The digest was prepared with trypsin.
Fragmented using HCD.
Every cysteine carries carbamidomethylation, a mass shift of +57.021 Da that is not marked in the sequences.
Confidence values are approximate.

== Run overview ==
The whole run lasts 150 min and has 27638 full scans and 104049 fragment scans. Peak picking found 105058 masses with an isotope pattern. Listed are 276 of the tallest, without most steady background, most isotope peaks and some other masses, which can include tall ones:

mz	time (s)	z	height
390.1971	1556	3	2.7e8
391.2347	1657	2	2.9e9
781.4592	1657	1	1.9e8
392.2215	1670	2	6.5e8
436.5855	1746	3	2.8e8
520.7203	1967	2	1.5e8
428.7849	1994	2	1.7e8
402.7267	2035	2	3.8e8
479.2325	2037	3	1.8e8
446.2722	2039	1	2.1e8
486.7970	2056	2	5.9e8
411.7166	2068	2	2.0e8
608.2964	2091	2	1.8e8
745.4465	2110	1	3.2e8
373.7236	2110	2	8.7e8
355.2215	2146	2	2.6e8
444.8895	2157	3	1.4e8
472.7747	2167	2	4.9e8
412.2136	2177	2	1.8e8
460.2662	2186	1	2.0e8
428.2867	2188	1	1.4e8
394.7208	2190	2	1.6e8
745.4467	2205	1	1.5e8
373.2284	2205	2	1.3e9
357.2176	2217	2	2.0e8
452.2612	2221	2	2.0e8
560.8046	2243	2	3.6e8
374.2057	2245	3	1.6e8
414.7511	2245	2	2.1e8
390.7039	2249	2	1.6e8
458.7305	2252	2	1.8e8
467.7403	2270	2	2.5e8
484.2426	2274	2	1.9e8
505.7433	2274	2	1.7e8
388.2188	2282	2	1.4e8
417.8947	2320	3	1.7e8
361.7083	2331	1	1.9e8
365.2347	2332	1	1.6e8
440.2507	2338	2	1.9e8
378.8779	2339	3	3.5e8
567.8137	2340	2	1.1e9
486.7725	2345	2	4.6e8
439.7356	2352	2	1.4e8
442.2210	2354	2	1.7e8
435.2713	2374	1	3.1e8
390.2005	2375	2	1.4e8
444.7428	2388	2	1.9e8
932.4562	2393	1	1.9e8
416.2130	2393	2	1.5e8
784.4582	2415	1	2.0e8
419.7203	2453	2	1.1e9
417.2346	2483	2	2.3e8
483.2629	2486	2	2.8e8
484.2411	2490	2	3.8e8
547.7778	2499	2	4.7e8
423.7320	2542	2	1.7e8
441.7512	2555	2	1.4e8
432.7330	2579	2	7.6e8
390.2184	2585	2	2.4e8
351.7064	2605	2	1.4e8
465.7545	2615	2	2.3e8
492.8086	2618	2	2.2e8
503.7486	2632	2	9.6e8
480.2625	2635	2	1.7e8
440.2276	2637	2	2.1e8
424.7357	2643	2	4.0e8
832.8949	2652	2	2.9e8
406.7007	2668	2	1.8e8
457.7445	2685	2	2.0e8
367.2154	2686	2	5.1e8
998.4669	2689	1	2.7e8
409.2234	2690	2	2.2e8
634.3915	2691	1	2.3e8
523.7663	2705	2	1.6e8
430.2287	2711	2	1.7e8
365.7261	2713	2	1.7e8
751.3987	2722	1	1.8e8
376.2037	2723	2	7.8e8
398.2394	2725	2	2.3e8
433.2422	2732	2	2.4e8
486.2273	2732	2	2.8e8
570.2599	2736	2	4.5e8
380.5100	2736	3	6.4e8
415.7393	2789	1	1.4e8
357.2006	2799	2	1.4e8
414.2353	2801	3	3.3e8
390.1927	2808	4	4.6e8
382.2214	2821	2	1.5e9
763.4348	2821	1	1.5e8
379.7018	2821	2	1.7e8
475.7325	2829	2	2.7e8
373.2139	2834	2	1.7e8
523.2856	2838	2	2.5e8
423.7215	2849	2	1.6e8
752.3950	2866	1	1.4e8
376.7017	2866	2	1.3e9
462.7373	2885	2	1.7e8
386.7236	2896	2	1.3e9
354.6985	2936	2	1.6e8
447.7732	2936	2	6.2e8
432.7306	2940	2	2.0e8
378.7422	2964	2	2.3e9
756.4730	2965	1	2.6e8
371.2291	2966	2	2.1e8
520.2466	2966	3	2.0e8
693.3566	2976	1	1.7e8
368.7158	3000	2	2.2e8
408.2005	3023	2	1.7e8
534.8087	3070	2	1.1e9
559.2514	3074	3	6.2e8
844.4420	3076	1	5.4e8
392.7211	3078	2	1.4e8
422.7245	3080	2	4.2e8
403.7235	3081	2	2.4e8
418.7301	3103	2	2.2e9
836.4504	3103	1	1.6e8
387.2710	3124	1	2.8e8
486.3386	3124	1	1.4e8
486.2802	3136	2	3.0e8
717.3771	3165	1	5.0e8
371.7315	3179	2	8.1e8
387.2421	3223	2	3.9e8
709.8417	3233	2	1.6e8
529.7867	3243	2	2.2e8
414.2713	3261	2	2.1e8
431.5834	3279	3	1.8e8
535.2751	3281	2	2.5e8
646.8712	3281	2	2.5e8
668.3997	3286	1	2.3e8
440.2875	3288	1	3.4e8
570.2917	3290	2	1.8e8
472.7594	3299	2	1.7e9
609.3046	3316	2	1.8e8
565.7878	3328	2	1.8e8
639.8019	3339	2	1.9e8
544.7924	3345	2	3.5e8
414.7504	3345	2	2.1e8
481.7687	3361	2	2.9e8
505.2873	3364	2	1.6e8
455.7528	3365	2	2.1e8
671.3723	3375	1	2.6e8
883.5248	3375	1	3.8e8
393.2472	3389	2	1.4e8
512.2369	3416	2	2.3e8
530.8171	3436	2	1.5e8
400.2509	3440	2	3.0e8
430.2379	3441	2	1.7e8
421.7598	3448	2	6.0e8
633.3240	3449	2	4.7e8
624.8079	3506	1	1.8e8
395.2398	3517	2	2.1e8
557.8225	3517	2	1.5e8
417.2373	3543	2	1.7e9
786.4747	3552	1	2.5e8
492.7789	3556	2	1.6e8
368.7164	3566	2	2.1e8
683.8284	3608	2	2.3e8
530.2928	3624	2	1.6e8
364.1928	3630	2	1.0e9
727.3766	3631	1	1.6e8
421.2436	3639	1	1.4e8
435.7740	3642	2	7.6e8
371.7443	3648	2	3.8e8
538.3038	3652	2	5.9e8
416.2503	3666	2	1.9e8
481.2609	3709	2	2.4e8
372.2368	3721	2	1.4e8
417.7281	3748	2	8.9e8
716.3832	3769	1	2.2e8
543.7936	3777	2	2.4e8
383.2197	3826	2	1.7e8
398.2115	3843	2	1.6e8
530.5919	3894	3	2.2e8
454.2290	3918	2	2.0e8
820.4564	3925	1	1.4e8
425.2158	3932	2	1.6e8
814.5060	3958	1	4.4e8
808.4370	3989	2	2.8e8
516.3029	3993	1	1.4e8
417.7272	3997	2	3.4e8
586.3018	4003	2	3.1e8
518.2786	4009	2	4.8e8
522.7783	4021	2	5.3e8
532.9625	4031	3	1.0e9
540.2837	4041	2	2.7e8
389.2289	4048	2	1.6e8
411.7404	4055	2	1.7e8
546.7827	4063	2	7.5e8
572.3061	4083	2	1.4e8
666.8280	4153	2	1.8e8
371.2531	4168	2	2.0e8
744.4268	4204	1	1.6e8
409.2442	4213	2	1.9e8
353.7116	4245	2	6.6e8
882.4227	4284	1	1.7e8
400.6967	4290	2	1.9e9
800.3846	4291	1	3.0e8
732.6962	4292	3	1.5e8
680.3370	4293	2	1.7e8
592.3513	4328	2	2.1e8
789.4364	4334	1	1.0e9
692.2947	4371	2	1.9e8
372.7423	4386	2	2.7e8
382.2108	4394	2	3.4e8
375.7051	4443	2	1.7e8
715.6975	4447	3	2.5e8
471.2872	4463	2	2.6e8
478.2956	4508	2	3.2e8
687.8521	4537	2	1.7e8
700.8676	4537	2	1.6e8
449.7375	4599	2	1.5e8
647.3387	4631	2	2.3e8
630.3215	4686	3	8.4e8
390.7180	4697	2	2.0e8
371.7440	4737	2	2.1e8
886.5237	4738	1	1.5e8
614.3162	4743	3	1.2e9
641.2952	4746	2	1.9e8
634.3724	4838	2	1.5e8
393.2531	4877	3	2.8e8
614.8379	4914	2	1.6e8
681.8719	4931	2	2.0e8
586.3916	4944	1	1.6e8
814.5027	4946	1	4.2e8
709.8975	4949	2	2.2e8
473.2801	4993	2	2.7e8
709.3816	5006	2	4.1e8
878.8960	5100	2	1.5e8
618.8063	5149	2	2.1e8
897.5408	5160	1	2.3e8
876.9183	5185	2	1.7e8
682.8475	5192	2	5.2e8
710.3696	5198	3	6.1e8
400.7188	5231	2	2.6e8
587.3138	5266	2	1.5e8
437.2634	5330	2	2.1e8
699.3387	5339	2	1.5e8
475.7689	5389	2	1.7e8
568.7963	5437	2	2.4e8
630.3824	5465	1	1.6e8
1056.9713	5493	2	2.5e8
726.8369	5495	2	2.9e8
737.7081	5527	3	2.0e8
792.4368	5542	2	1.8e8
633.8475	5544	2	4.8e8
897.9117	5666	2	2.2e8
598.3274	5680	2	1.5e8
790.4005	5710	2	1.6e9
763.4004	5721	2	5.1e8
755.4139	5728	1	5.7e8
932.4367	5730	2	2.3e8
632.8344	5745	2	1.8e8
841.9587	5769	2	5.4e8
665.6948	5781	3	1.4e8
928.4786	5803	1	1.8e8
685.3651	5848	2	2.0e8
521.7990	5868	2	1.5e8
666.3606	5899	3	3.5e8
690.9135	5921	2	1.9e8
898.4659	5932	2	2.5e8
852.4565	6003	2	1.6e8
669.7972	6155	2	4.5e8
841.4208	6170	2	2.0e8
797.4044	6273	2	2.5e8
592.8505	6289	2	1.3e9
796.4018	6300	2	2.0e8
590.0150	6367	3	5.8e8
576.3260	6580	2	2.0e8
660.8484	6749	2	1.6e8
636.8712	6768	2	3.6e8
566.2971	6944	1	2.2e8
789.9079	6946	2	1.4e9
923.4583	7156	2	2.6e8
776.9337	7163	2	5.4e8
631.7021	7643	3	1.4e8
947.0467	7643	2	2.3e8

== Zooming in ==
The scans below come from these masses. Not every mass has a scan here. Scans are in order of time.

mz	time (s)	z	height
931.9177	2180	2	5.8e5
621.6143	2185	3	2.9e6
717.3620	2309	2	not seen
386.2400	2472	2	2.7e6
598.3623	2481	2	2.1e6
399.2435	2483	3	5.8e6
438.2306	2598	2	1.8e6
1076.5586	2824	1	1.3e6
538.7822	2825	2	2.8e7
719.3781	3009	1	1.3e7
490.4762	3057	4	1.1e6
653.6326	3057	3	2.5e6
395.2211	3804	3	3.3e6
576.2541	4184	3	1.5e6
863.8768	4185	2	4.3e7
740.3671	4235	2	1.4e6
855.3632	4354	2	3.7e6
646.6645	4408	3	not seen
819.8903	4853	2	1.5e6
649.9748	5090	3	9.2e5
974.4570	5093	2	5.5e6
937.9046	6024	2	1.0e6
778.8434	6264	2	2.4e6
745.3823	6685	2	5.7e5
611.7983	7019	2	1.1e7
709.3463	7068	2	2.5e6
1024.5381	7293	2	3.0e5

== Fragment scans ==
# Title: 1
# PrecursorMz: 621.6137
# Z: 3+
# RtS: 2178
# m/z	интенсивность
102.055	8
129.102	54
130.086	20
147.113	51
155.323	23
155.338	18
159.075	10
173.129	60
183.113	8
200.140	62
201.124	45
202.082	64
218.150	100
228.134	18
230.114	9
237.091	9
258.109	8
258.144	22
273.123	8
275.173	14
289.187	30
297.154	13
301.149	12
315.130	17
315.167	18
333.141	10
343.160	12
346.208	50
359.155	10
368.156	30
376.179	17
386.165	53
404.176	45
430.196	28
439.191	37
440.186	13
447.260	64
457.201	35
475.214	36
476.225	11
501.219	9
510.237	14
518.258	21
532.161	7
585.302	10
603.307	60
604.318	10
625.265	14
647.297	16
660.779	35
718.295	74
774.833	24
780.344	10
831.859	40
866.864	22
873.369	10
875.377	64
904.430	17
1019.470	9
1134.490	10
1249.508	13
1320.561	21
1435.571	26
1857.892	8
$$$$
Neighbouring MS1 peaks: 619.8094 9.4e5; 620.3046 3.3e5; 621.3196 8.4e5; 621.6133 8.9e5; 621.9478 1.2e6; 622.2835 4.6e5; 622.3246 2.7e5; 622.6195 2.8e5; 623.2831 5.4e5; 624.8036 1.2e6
Fragment matches:
- immonium E, 102.06
- y1-H2O, 129.10
- y1-NH3, 130.09
- y1, 147.11
- a2, 173.13
- b2-H2O, 183.11
- b2, 201.12
- y2-NH3, 258.14
- y2, 275.17
- b3-H2O, 297.15
- b3, 315.17
- NID internal, 343.16
- DDK internal, 359.16
- SNID internal, 430.20
- y8++, 510.24
- y4, 518.26
- y10++, 625.27
- y5, 647.30
- y11++, 660.78
- y12++, 718.30
- y13++, 774.83
- y14++, 831.86
- y15-NH3++, 866.86
- y15++, 875.38
- y7, 904.43
- y8, 1019.47
- y9, 1134.49
- y10, 1249.51
- y11, 1320.56
- y12, 1435.57
Candidate: ISNIDADDDKEENEQK
Confidence: secure

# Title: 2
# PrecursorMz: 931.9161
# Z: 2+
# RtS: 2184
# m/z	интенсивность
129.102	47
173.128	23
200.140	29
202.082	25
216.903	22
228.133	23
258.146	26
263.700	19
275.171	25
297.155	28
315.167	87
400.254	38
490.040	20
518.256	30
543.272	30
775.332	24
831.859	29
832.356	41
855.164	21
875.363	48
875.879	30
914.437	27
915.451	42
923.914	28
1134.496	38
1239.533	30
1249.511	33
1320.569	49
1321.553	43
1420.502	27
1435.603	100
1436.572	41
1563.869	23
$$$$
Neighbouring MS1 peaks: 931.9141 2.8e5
The same neutral mass as scan 1, at another charge and at about the same time. Recurring here: scan 1's b3, y2, y4, y9, y10, y11, y14++ and y15++.
Fragment matches:
- y1-H2O, 129.10
- a2, 173.13
- NI-CO internal, 200.14
- SN internal, 202.08
- NI internal, 228.13
- y2-NH3, 258.15
- y2, 275.17
- b3-H2O, 297.16
- b3, 315.17
- y4, 518.26
- b5, 543.27
- y14++, 831.86
- y14++ isotope, 832.36
- y15++, 875.36
- y9, 1134.50
- y10, 1249.51
- y11, 1320.57
- y12, 1435.60
Candidate: ISNIDADDDKEENEQK
Confidence: secure

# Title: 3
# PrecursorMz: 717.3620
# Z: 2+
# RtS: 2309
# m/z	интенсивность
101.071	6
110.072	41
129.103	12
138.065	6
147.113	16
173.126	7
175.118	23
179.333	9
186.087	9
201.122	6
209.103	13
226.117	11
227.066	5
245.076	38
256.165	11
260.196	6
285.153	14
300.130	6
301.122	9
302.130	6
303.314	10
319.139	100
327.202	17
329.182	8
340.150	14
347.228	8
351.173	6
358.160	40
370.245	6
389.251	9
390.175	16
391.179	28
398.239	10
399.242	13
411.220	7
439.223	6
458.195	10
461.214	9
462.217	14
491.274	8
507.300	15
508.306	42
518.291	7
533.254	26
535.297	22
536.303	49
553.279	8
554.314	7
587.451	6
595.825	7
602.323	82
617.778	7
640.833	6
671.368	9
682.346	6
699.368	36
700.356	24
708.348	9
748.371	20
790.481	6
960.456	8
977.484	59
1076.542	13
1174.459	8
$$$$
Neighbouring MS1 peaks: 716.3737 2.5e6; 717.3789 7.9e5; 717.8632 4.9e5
Fragment matches:
- immonium Q, 101.07
- y1-H2O, 129.10
- y1, 147.11
- b2-H2O, 227.07
- b2, 245.08
- VTQ internal, 329.18
- b3-H2O, 340.15
- b3, 358.16
- y3, 389.25
- b4-H2O, 439.22
- y4, 518.29
- precursor-H2O++, 708.35
- y6, 748.37
- y8-NH3, 960.46
- y8, 977.48
- y9, 1076.54
Candidate: EDLVTQTEENKK
Confidence: secure

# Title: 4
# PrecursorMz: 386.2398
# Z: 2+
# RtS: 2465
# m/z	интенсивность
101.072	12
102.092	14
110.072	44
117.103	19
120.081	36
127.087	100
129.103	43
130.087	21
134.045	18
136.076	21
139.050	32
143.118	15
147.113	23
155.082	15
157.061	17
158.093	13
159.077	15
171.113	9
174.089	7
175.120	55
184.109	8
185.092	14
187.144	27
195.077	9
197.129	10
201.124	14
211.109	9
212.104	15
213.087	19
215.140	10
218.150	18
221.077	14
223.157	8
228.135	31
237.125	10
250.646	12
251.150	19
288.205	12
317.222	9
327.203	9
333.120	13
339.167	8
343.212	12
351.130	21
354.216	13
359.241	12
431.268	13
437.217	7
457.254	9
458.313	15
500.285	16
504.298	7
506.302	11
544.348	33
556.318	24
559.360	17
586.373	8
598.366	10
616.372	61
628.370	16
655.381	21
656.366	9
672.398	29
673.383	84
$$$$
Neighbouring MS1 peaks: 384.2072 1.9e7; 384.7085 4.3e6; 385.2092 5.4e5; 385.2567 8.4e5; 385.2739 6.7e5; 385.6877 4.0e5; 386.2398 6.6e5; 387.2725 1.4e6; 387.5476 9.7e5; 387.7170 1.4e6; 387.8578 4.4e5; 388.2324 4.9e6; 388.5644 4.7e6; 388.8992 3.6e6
Fragment matches:
- immonium Q, 101.07
- y1-H2O, 129.10
- y1-NH3, 130.09
- y1, 147.11
- y2-NH3, 201.12
- b2-NH3, 211.11
- y2, 218.15
- b2, 228.14
- y3, 317.22
- y4, 431.27
- y5, 544.35
- y6-NH3, 655.38
- y6, 672.40
Candidate: VQINVAK
Confidence: secure

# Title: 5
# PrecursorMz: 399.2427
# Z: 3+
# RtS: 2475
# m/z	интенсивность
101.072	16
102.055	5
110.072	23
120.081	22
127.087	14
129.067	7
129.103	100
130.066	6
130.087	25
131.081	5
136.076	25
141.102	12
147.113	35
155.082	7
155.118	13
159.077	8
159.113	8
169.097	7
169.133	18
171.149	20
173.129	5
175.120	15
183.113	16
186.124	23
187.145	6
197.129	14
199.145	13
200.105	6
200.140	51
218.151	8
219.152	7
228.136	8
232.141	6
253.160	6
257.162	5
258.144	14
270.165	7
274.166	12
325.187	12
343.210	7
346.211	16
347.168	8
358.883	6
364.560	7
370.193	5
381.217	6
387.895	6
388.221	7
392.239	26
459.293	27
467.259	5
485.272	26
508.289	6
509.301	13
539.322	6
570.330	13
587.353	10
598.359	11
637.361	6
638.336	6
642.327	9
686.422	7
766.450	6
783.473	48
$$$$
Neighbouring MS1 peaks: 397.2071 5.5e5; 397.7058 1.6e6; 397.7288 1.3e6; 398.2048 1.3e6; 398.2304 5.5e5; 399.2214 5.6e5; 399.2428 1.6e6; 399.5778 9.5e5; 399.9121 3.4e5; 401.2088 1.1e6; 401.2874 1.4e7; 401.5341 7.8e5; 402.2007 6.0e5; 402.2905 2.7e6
Fragment matches:
- immonium Q, 101.07
- y1-H2O, 129.10
- y1-NH3, 130.09
- y1, 147.11
- a2, 200.14
- b2, 228.14
- a3, 257.16
- y2-NH3, 258.14
- PVQ internal, 325.19
- y3, 346.21
- y7++, 392.24
- y4, 459.29
- y5-NH3, 570.33
- y5, 587.35
- precursor++, 598.36
- y6, 686.42
- y7-NH3, 766.45
- y7, 783.47
Candidate: NLGKPVQLAQK
Confidence: secure

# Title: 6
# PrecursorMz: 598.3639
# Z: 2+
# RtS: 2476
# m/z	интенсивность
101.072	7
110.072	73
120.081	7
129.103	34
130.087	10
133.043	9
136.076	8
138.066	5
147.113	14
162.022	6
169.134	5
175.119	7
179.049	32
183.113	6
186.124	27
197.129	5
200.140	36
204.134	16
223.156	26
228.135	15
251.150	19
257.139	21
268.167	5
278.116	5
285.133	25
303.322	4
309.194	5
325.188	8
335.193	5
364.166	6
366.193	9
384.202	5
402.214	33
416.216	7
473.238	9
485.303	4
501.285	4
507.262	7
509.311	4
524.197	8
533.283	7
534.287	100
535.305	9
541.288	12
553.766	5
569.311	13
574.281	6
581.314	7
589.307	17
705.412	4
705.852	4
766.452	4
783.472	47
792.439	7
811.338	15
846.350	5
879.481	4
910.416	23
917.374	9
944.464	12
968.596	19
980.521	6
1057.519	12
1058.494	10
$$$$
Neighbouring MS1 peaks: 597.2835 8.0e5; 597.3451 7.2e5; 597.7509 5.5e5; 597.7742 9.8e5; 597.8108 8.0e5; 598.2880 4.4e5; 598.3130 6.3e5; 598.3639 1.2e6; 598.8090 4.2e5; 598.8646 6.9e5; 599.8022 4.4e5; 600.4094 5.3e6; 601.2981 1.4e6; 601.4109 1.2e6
Same neutral mass as scan 5, in a different charge state and at about the same time. Shared peaks include that scan's b2, y1 and y7.
Fragment matches:
- immonium Q, 101.07
- y1-H2O, 129.10
- y1-NH3, 130.09
- y1, 147.11
- a2, 200.14
- b2, 228.14
- y6-NH3++, 335.19
- y7-NH3, 766.45
- y7, 783.47
- y9, 968.60
Candidate: NLGKPVQLAQK
Confidence: probable
Probable second peptide in the scan: HIELQTGPDGK (2+, m/z 597.81): y2 204.13, b2 251.15, y4 416.22, y5 473.24, y6 574.28, y9 944.46

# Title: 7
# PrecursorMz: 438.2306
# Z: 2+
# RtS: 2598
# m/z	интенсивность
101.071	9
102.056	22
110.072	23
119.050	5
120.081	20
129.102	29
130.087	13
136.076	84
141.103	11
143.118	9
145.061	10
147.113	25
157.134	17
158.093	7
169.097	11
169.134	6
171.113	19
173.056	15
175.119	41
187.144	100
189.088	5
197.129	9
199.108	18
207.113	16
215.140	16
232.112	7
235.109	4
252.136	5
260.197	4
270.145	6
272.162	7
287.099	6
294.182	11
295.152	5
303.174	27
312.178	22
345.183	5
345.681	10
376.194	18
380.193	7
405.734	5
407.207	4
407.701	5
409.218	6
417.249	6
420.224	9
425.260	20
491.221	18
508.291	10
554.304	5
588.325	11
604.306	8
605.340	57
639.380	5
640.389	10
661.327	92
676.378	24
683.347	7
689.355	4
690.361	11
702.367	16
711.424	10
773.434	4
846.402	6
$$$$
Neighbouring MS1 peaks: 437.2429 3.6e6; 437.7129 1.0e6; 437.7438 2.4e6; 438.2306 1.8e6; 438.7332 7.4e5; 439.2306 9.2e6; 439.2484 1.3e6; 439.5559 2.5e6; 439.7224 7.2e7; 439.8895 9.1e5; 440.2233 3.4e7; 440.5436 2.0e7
Fragment matches:
- y1-NH3, 158.09
- y1, 175.12
- a2, 187.14
- b2-H2O, 197.13
- b2, 215.14
- b3, 272.16
- y3, 376.19
- y4, 491.22
- y5, 604.31
- y6, 661.33
Candidate: TLGIDSNR
Confidence: secure

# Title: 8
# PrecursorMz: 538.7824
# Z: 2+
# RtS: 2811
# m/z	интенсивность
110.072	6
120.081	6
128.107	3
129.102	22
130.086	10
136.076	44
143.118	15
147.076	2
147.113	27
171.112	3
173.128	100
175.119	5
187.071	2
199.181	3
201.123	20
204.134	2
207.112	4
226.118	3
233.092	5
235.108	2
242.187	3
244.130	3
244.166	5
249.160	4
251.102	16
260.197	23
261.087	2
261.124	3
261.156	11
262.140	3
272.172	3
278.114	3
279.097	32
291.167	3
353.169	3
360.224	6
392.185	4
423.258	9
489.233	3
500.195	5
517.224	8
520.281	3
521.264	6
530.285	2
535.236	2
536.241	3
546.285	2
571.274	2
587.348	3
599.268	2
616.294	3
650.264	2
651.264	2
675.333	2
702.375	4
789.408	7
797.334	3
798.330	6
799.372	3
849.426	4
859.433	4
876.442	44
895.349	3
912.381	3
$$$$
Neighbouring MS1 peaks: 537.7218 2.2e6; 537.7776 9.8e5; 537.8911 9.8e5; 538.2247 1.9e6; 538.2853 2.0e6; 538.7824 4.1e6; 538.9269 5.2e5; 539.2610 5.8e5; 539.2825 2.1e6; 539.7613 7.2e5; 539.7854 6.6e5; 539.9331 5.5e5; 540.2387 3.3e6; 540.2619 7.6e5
Fragment matches:
- y1-H2O, 129.10
- y1-NH3, 130.09
- y1, 147.11
- a2, 173.13
- b2, 201.12
- y2-NH3, 244.13
- y2, 261.16
- y3, 360.22
- y5, 587.35
- y6, 702.38
- y7, 789.41
- y8, 876.44
Candidate: SISSDNLVNK
Confidence: secure

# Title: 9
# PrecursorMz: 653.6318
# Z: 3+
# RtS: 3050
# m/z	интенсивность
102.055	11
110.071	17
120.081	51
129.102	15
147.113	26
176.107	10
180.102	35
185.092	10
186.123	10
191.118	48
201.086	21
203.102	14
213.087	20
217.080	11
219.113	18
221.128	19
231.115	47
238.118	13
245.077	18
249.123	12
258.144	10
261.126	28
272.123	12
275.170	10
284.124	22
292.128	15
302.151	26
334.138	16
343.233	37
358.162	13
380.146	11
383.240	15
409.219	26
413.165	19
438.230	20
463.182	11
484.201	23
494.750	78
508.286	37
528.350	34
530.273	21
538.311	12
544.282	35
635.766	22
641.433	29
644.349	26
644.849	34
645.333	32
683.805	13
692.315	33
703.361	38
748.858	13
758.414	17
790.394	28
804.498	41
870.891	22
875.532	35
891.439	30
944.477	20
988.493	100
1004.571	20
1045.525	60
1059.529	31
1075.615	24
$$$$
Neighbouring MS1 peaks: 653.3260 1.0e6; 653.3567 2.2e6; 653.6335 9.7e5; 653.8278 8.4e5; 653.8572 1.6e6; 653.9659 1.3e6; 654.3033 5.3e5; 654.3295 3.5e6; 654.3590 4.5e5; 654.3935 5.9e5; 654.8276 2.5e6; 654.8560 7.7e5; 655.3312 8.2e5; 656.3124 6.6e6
Fragment matches:
- immonium E, 102.06
- immonium H, 110.07
- immonium F, 120.08
- y1-H2O, 129.10
- y1, 147.11
- a2, 191.12
- b2, 219.11
- b3, 334.14
- b4, 463.18
- y13-NH3++, 683.81
- y13++, 692.32
- y14++, 748.86
- y16++, 870.89
Candidate: AFDEIIGNSHTDSSSNHK
Confidence: probable
Probable second peptide in the scan: IM[Oxidation]TGELTPQSGR (2+, m/z 653.33): b2 261.13, y5 544.28, y6 645.33, y7 758.41, y9 944.48, y10 1045.53

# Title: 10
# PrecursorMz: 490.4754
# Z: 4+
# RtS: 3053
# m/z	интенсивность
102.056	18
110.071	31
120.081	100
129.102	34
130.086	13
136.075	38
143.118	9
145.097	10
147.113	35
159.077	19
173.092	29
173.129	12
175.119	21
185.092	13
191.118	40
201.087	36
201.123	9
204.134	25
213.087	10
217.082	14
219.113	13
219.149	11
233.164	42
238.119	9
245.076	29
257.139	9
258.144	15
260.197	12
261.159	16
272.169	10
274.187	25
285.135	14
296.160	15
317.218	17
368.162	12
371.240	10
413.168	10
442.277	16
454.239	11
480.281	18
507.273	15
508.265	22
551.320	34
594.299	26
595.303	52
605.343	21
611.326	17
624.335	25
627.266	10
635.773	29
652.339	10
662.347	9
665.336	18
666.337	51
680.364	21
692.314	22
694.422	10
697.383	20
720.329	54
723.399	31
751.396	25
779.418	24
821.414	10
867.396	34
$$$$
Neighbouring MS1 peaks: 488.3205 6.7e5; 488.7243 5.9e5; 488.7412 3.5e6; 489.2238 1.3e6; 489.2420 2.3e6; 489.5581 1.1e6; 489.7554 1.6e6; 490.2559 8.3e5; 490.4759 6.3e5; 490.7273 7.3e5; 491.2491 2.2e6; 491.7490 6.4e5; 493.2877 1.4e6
Same neutral mass as scan 9, at another charge and at about the same time. The peaks in common include scan 9's b2, y1 and y13++.
Fragment matches:
- immonium E, 102.06
- immonium H, 110.07
- immonium F, 120.08
- y1-H2O, 129.10
- y1-NH3, 130.09
- y1, 147.11
- a2, 191.12
- b2, 219.11
- y12-NH3++, 627.27
- y12++, 635.77
- y13++, 692.31
Candidate: AFDEIIGNSHTDSSSNHK
Confidence: uncertain
Probable second peptide in the scan: ETAEAYLGK (2+, m/z 491.25): y2 204.13, y3 317.22, y4 480.28, y5 551.32, y6 680.36, y7 751.40

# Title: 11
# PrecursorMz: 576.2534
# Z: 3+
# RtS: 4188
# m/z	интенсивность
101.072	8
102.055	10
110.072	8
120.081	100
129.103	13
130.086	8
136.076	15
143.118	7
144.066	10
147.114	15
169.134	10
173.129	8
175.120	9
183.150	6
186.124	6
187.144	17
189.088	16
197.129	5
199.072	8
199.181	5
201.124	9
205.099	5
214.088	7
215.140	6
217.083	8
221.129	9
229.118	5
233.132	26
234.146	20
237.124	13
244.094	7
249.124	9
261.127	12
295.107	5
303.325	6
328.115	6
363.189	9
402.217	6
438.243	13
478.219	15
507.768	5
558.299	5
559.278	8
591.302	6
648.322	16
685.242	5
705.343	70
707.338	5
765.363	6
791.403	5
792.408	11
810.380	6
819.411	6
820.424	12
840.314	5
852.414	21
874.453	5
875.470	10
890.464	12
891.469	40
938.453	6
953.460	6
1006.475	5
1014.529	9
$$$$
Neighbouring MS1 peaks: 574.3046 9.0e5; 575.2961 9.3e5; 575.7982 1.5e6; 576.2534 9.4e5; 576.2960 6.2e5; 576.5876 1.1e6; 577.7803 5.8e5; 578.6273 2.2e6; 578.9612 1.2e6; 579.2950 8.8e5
Fragment matches:
- immonium E, 102.06
- immonium F, 120.08
- y1-H2O, 129.10
- y1-NH3, 130.09
- y1, 147.11
- a2, 189.09
- b2-H2O, 199.07
- ID-CO internal, 201.12
- FG internal, 205.10
- b2, 217.08
- TF-CO internal, 221.13
- ID internal, 229.12
- y2, 234.15
- EN internal, 244.09
- TF internal, 249.12
- b3-H2O, 328.12
- y3, 363.19
- y4, 478.22
- y5, 591.30
- y6, 648.32
- b7-H2O, 685.24
- y7, 705.34
- y8, 852.41
- y9, 953.46
Candidate: DTENGGEATFGGIDESK
Confidence: secure

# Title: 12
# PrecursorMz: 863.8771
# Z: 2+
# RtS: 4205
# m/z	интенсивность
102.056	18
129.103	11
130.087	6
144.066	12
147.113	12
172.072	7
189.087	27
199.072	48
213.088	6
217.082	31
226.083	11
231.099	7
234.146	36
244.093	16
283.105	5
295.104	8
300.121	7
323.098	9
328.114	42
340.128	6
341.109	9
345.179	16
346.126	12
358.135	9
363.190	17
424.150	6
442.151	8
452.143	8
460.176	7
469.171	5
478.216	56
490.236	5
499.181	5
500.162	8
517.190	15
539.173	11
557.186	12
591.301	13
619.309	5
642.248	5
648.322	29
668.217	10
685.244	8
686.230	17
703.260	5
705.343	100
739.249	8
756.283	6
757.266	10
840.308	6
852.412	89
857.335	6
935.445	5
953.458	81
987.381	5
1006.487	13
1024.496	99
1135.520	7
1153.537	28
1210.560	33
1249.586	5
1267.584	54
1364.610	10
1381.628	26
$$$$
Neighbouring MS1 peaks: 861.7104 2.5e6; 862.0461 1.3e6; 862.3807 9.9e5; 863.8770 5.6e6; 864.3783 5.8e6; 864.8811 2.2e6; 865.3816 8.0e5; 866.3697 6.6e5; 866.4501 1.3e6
Same neutral mass as scan 11, at another charge and at about the same time. Shared peaks include that scan's y2, y3, y4, y5, y6, y7, y8 and y9.
Fragment matches:
- immonium E, 102.06
- y1-H2O, 129.10
- y1-NH3, 130.09
- y1, 147.11
- NG internal, 172.07
- a2, 189.09
- b2-H2O, 199.07
- TE-H2O internal, 213.09
- b2, 217.08
- EN-H2O internal, 226.08
- TE internal, 231.10
- y2, 234.15
- EN internal, 244.09
- b3-H2O, 328.11
- y3-H2O, 345.18
- b3, 346.13
- ENGG internal, 358.14
- y3, 363.19
- y4, 478.22
- b5-H2O, 499.18
- b5-NH3, 500.16
- b5, 517.19
- b6-NH3, 557.19
- y5, 591.30
- y6, 648.32
- b7-H2O, 685.24
- b7-NH3, 686.23
- b7, 703.26
- y7, 705.34
- b8-H2O, 756.28
- b8-NH3, 757.27
- y8, 852.41
- b9-H2O, 857.34
- y9-H2O, 935.45
- y9, 953.46
- y10-H2O, 1006.49
- y10, 1024.50
- y11-H2O, 1135.52
- y11, 1153.54
- y12, 1210.56
- y13, 1267.58
- y14-NH3, 1364.61
- y14, 1381.63
Candidate: DTENGGEATFGGIDESK
Confidence: secure

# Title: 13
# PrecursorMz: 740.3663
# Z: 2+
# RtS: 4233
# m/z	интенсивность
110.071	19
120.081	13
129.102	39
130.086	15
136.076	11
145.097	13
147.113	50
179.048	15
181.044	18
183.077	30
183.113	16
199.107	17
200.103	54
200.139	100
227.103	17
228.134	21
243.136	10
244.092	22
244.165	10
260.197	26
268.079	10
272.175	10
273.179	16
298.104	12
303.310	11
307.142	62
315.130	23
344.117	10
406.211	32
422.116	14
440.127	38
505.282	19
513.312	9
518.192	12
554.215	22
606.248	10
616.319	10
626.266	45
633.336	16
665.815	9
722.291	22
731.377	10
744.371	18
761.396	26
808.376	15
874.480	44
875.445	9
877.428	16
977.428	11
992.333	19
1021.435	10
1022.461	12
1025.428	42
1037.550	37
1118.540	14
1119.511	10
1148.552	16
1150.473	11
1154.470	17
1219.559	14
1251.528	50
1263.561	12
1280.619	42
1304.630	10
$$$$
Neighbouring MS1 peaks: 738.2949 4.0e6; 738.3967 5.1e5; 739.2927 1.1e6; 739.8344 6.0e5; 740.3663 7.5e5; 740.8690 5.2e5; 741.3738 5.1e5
Fragment matches:
- y1-H2O, 129.10
- y1-NH3, 130.09
- immonium Y, 136.08
- y1, 147.11
- b2-NH3, 183.08
- b2, 200.10
- b3-NH3, 298.10
- y2, 307.14
- b3, 315.13
- y3, 406.21
- y4, 505.28
- b5, 606.25
- y5-NH3, 616.32
- y5, 633.34
- y6-NH3, 744.37
- y6, 761.40
- y7, 874.48
- y8, 1037.55
- y10, 1280.62
Candidate: AQDQYLQQVVCK
Confidence: secure

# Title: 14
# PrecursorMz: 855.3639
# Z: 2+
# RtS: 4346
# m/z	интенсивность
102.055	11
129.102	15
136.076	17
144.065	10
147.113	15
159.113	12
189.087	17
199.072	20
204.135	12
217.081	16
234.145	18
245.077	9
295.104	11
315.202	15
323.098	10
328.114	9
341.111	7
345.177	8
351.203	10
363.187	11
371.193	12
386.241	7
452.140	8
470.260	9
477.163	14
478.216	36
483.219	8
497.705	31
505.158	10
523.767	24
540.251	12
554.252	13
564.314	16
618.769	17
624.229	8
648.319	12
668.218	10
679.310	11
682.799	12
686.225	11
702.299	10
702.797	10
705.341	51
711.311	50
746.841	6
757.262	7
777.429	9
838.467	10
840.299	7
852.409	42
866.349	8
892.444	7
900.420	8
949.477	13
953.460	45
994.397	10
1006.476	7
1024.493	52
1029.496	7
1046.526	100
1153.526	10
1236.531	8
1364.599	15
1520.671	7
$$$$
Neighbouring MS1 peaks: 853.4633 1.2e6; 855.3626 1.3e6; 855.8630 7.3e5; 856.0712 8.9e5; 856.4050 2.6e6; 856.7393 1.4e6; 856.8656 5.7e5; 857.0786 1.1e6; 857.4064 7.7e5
Compared with scan 11, this peptide measures about 17.03 Da lighter. Shared peaks include scan 11's y1, y2, y3, y4, y6, y7, y8 and y9.
Fragment matches:
- immonium E, 102.06
- y1-H2O, 129.10
- y1, 147.11
- a2, 189.09
- b2-H2O, 199.07
- b2, 217.08
- y2, 234.15
- DE internal, 245.08
- b3-H2O, 328.11
- EN[Ammonia-loss]GG internal, 341.11
- y3-H2O, 345.18
- y3, 363.19
- y4, 478.22
- y6, 648.32
- b7-H2O, 668.22
- y14++, 682.80
- b7, 686.23
- y7, 705.34
- b8, 757.26
- b9-H2O, 840.30
- y8, 852.41
- y9, 953.46
- y10-H2O, 1006.48
- y10, 1024.49
- y11, 1153.53
- y14, 1364.60
Candidate: DTEN[Ammonia-loss]GGEATFGGIDESK
Confidence: favoured

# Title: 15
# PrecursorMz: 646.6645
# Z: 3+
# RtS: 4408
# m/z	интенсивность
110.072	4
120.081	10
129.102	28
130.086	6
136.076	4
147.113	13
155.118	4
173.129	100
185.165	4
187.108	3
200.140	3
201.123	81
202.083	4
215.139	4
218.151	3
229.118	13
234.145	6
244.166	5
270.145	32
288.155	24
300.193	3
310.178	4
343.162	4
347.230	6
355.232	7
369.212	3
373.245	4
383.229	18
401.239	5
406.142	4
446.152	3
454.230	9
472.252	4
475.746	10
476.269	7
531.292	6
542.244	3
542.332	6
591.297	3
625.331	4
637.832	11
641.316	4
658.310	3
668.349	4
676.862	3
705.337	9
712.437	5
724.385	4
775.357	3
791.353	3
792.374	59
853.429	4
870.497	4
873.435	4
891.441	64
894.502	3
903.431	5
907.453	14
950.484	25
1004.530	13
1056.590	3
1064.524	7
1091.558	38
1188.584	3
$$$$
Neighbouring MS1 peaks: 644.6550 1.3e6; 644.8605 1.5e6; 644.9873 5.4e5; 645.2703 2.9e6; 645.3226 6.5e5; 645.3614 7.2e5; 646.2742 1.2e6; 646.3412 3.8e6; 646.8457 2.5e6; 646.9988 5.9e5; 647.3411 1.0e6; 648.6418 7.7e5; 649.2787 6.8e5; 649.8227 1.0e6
Fragment matches:
- immonium H, 110.07
- immonium F, 120.08
- y1-H2O, 129.10
- y1-NH3, 130.09
- y1, 147.11
- y8++, 454.23
- precursor-CH4SO+++, 625.33
- y12-NH3++, 668.35
- y12++, 676.86
- b8, 903.43
- y8, 907.45
Candidate: M[Oxidation]TSHLFGLKPNDTVSFK
Confidence: probable

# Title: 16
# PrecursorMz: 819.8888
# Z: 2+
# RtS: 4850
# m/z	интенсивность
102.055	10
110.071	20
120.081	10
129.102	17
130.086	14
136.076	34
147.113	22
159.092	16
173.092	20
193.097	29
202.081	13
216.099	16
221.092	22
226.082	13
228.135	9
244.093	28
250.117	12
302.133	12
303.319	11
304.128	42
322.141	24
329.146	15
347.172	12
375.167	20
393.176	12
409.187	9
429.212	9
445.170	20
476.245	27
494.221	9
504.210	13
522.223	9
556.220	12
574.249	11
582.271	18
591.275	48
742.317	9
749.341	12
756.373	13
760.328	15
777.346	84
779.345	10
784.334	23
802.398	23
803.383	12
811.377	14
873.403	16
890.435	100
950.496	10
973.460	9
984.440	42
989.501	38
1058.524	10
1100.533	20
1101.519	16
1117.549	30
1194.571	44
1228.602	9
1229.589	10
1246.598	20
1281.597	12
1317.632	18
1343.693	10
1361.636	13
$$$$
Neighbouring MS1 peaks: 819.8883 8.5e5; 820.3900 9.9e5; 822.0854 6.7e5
Fragment matches:
- immonium E, 102.06
- y1-H2O, 129.10
- y1-NH3, 130.09
- immonium Y, 136.08
- y1, 147.11
- immonium W, 159.09
- TA internal, 173.09
- a2, 193.10
- NT internal, 216.10
- b2, 221.09
- QV internal, 228.14
- TAE internal, 302.13
- b3-H2O, 304.13
- b3, 322.14
- AEQ internal, 329.15
- b4-H2O, 375.17
- b4, 393.18
- DNNT internal, 445.17
- y4, 476.25
- a5, 494.22
- b5-H2O, 504.21
- b5, 522.22
- y5-NH3, 574.25
- y5, 591.28
- b7, 749.34
- y6-NH3, 760.33
- y6, 777.35
- precursor-NH3++, 811.38
- y7-NH3, 873.40
- y7, 890.44
- y8, 989.50
- y9-NH3, 1100.53
- y9, 1117.55
- y10-H2O, 1228.60
- y10-NH3, 1229.59
- y10, 1246.60
- y11, 1317.63
Candidate: GYTAEQVIWDNNTK
Confidence: secure

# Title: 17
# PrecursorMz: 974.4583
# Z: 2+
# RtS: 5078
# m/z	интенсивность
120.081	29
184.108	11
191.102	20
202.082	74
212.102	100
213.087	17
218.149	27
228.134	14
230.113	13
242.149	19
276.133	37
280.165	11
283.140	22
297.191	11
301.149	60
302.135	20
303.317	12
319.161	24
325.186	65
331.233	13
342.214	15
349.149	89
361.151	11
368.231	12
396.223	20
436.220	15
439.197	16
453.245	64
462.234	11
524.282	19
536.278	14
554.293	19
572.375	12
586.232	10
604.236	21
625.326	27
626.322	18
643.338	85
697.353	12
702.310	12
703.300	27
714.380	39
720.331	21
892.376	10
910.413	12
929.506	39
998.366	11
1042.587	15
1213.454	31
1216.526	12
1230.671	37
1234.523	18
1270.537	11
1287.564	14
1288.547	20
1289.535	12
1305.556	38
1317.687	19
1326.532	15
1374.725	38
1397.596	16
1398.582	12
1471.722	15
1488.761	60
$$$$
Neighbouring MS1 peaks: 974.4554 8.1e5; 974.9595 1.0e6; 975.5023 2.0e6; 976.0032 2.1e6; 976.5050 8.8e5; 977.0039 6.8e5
Fragment matches:
- y2, 191.10
- ASA-H2O internal, 212.10
- GVA internal, 228.13
- ASA internal, 230.11
- APN internal, 283.14
- y3-H2O, 301.15
- y3-NH3, 302.14
- y3, 319.16
- PNI internal, 325.19
- b4-H2O, 361.15
- APNI internal, 396.22
- PNIQ internal, 453.25
- PNIQT internal, 554.29
- b7-NH3, 604.24
- y6-H2O, 625.33
- y6-NH3, 626.32
- y6, 643.34
- y7-NH3, 697.35
- b8-H2O, 702.31
- b8-NH3, 703.30
- y7, 714.38
- b8, 720.33
- b10, 892.38
- b14-H2O, 1216.53
- b14, 1234.52
- b15-H2O, 1287.56
- b15-NH3, 1288.55
- b15, 1305.56
Candidate: YGASAGNVGDEGGVAPNIQTA
Confidence: probable

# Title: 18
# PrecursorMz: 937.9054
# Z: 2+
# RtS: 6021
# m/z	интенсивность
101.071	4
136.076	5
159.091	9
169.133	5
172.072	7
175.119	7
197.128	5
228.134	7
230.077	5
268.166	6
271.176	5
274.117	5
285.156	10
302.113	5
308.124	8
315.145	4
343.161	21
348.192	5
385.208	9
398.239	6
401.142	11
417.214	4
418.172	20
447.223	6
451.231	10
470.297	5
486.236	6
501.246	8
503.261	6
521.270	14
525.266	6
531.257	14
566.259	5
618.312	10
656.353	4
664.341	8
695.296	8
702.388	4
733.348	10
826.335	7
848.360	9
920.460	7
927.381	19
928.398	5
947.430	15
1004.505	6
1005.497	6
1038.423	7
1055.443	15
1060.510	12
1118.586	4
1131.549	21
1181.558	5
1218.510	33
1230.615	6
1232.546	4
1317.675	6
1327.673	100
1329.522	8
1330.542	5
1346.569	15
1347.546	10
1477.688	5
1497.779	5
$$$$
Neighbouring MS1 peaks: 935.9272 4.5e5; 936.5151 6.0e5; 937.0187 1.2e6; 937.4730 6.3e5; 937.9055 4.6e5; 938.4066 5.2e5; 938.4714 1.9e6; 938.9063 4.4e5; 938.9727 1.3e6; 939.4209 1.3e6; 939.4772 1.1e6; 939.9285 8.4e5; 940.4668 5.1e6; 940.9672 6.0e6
Fragment matches:
- immonium Q, 101.07
- immonium Y, 136.08
- immonium W, 159.09
- y1, 175.12
- b2, 228.13
- b3, 343.16
- y3, 451.23
- y4, 566.26
- y5, 695.30
- y6, 826.34
- y7, 927.38
- y8-NH3, 1038.42
- y8, 1055.44
- y9, 1218.51
- y10-NH3, 1329.52
- y10, 1346.57
Candidate: LNDWQYQTMEDFER
Confidence: secure

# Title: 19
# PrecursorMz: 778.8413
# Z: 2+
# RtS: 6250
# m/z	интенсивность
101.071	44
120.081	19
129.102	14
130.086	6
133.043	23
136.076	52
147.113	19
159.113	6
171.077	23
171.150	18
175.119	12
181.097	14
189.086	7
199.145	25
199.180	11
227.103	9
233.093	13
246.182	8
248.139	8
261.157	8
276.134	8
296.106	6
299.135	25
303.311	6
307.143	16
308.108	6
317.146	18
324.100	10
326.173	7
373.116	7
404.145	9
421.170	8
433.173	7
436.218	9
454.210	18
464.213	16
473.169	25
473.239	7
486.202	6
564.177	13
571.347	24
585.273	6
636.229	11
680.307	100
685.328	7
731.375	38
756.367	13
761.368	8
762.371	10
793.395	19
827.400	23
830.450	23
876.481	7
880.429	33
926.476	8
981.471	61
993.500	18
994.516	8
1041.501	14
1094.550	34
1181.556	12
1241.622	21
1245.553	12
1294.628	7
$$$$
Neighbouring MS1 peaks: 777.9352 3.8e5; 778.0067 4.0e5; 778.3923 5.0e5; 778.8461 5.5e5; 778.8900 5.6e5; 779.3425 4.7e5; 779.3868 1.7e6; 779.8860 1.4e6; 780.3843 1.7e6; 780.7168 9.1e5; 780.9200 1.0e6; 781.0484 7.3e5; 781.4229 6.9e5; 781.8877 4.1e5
Fragment matches:
- immonium Q, 101.07
- y1-H2O, 129.10
- y1-NH3, 130.09
- immonium C(cam), 133.04
- immonium Y, 136.08
- y1, 147.11
- y2, 246.18
- b3, 404.15
- b4, 564.18
- y5, 571.35
- y6, 731.38
- y7, 830.45
- y8, 993.50
Candidate: [Gln->pyro-Glu]-QEYCYVCPDIVK
Confidence: secure

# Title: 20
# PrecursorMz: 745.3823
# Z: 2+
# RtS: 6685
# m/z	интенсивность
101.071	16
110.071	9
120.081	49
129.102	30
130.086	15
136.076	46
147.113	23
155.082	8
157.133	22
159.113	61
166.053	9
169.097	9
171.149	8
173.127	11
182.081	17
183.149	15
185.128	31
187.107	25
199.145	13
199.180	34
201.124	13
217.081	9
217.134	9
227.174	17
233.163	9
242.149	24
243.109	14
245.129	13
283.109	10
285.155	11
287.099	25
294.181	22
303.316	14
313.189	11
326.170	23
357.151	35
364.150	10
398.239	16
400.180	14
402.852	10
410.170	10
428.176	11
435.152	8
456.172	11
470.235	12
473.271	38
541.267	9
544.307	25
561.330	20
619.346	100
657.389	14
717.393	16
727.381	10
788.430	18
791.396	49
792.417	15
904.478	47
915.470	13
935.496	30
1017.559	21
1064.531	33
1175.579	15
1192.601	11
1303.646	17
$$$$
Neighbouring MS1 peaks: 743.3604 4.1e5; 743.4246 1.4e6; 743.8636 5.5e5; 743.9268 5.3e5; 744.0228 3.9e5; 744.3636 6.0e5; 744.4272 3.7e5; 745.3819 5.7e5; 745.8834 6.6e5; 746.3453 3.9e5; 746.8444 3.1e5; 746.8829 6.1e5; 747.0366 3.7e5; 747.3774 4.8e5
Fragment matches:
- immonium F, 120.08
- y1-H2O, 129.10
- y1-NH3, 130.09
- y1, 147.11
- a2, 159.11
- b2-H2O, 169.10
- b2, 187.11
- GNL internal, 285.16
- DGN internal, 287.10
- y2, 294.18
- DPL internal, 326.17
- GNLL internal, 398.24
- DGNL internal, 400.18
- b5-NH3, 456.17
- y5, 619.35
- y7, 791.40
- y8, 904.48
- y9, 1017.56
- b11-NH3, 1064.53
- y12, 1303.65
Candidate: SVDGNLLGDPLDFK
Confidence: secure

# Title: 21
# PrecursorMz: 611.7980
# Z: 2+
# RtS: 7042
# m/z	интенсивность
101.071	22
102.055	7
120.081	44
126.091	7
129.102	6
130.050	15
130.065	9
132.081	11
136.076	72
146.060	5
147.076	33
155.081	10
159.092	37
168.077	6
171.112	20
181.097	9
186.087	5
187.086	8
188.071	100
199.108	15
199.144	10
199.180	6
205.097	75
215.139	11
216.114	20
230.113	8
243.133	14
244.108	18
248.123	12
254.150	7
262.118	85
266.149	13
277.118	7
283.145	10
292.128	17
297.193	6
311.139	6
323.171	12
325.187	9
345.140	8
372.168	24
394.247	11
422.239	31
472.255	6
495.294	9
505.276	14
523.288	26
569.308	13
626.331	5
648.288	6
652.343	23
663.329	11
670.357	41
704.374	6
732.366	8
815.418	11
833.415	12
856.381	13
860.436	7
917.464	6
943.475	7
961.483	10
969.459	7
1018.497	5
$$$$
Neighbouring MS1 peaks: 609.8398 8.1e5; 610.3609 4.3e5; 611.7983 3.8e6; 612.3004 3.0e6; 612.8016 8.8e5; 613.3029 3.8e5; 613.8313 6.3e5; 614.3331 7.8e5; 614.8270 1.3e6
Fragment matches:
- immonium Q, 101.07
- a1, 102.06
- immonium F, 120.08
- y1-NH3, 130.05
- y1, 147.08
- y2-H2O, 230.11
- y2, 248.12
- b2, 277.12
- y3-H2O, 345.14
- b5, 648.29
- b7, 860.44
Candidate: EFLEEIVDTQ
Confidence: favoured
Could also be: FELEEIVDTQ (outside chance)
The order of two neighbouring residues is in doubt.

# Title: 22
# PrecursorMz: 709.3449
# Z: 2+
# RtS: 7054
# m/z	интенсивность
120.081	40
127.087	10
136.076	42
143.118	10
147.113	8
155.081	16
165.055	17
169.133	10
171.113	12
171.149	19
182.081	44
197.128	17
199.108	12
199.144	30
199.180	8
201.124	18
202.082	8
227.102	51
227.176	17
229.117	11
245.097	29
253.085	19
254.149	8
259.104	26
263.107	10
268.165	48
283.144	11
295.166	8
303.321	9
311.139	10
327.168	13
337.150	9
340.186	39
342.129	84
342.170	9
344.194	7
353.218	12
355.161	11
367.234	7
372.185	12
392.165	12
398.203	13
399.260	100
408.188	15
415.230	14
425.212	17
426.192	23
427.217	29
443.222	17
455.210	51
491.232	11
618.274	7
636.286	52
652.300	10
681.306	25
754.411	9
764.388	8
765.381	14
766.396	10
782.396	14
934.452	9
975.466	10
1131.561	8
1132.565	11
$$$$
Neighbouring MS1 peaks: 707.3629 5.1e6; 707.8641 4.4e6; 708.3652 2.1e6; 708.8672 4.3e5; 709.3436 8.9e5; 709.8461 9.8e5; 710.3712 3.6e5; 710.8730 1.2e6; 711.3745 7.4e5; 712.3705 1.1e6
Fragment matches:
- immonium Y, 136.08
- y1, 182.08
- b2, 202.08
- b3, 259.10
- y2, 295.17
- PEI internal, 340.19
- PED internal, 342.13
- a4, 344.19
- b4-NH3, 355.16
- b4, 372.19
- a5, 415.23
- b5-H2O, 425.21
- b5-NH3, 426.19
- b5, 443.22
- IPED internal, 455.21
- y5-H2O, 618.27
- y5, 636.29
- b7-NH3, 652.30
- PEIPED internal, 681.31
- a8, 754.41
- b8-H2O, 764.39
- b8-NH3, 765.38
- b8, 782.40
- y8, 975.47
Candidate: SNGLAPEIPEDLY
Confidence: secure

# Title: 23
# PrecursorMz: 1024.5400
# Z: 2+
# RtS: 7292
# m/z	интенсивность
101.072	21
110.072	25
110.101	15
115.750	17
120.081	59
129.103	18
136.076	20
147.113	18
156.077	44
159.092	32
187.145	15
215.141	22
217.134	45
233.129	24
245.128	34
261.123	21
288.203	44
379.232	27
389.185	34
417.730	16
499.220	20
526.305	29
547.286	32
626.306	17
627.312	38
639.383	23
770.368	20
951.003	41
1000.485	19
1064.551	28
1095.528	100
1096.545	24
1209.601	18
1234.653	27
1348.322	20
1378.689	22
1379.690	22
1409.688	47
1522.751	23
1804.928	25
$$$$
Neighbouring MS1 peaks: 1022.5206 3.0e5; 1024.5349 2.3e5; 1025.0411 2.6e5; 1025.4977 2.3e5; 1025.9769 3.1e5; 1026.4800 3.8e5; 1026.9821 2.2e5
Fragment matches:
- immonium F, 120.08
- y1-H2O, 129.10
- immonium Y, 136.08
- y1, 147.11
- a2, 217.13
- b2, 245.13
- PPAL internal, 379.23
- b5, 526.31
- y6, 626.31
- b6, 639.38
- y8, 770.37
- y19++, 951.00
- y11, 1095.53
- y14, 1409.69
- y15, 1522.75
Candidate: FPPALISNLPDIGSATYGSK
Confidence: probable

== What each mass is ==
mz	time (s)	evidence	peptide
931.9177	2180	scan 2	ISNIDADDDKEENEQK
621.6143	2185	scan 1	ISNIDADDDKEENEQK
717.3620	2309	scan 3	EDLVTQTEENKK
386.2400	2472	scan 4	VQINVAK
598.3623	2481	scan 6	NLGKPVQLAQK
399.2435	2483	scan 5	NLGKPVQLAQK
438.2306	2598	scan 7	TLGIDSNR
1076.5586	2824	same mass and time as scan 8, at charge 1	SISSDNLVNK
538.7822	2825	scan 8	SISSDNLVNK
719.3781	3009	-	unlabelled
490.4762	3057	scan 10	AFDEIIGNSHTDSSSNHK (uncertain)
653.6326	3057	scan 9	AFDEIIGNSHTDSSSNHK
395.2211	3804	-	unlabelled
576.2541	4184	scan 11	DTENGGEATFGGIDESK
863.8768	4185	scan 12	DTENGGEATFGGIDESK
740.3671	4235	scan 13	AQDQYLQQVVCK
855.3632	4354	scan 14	DTEN[Ammonia-loss]GGEATFGGIDESK (uncertain)
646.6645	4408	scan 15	M[Oxidation]TSHLFGLKPNDTVSFK
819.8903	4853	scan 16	GYTAEQVIWDNNTK
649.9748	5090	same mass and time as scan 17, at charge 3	YGASAGNVGDEGGVAPNIQTA
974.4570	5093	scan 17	YGASAGNVGDEGGVAPNIQTA
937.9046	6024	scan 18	LNDWQYQTMEDFER
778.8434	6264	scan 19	[Gln->pyro-Glu]-QEYCYVCPDIVK
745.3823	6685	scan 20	SVDGNLLGDPLDFK
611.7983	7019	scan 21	EFLEEIVDTQ (uncertain)
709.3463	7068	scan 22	SNGLAPEIPEDLY
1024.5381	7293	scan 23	FPPALISNLPDIGSATYGSK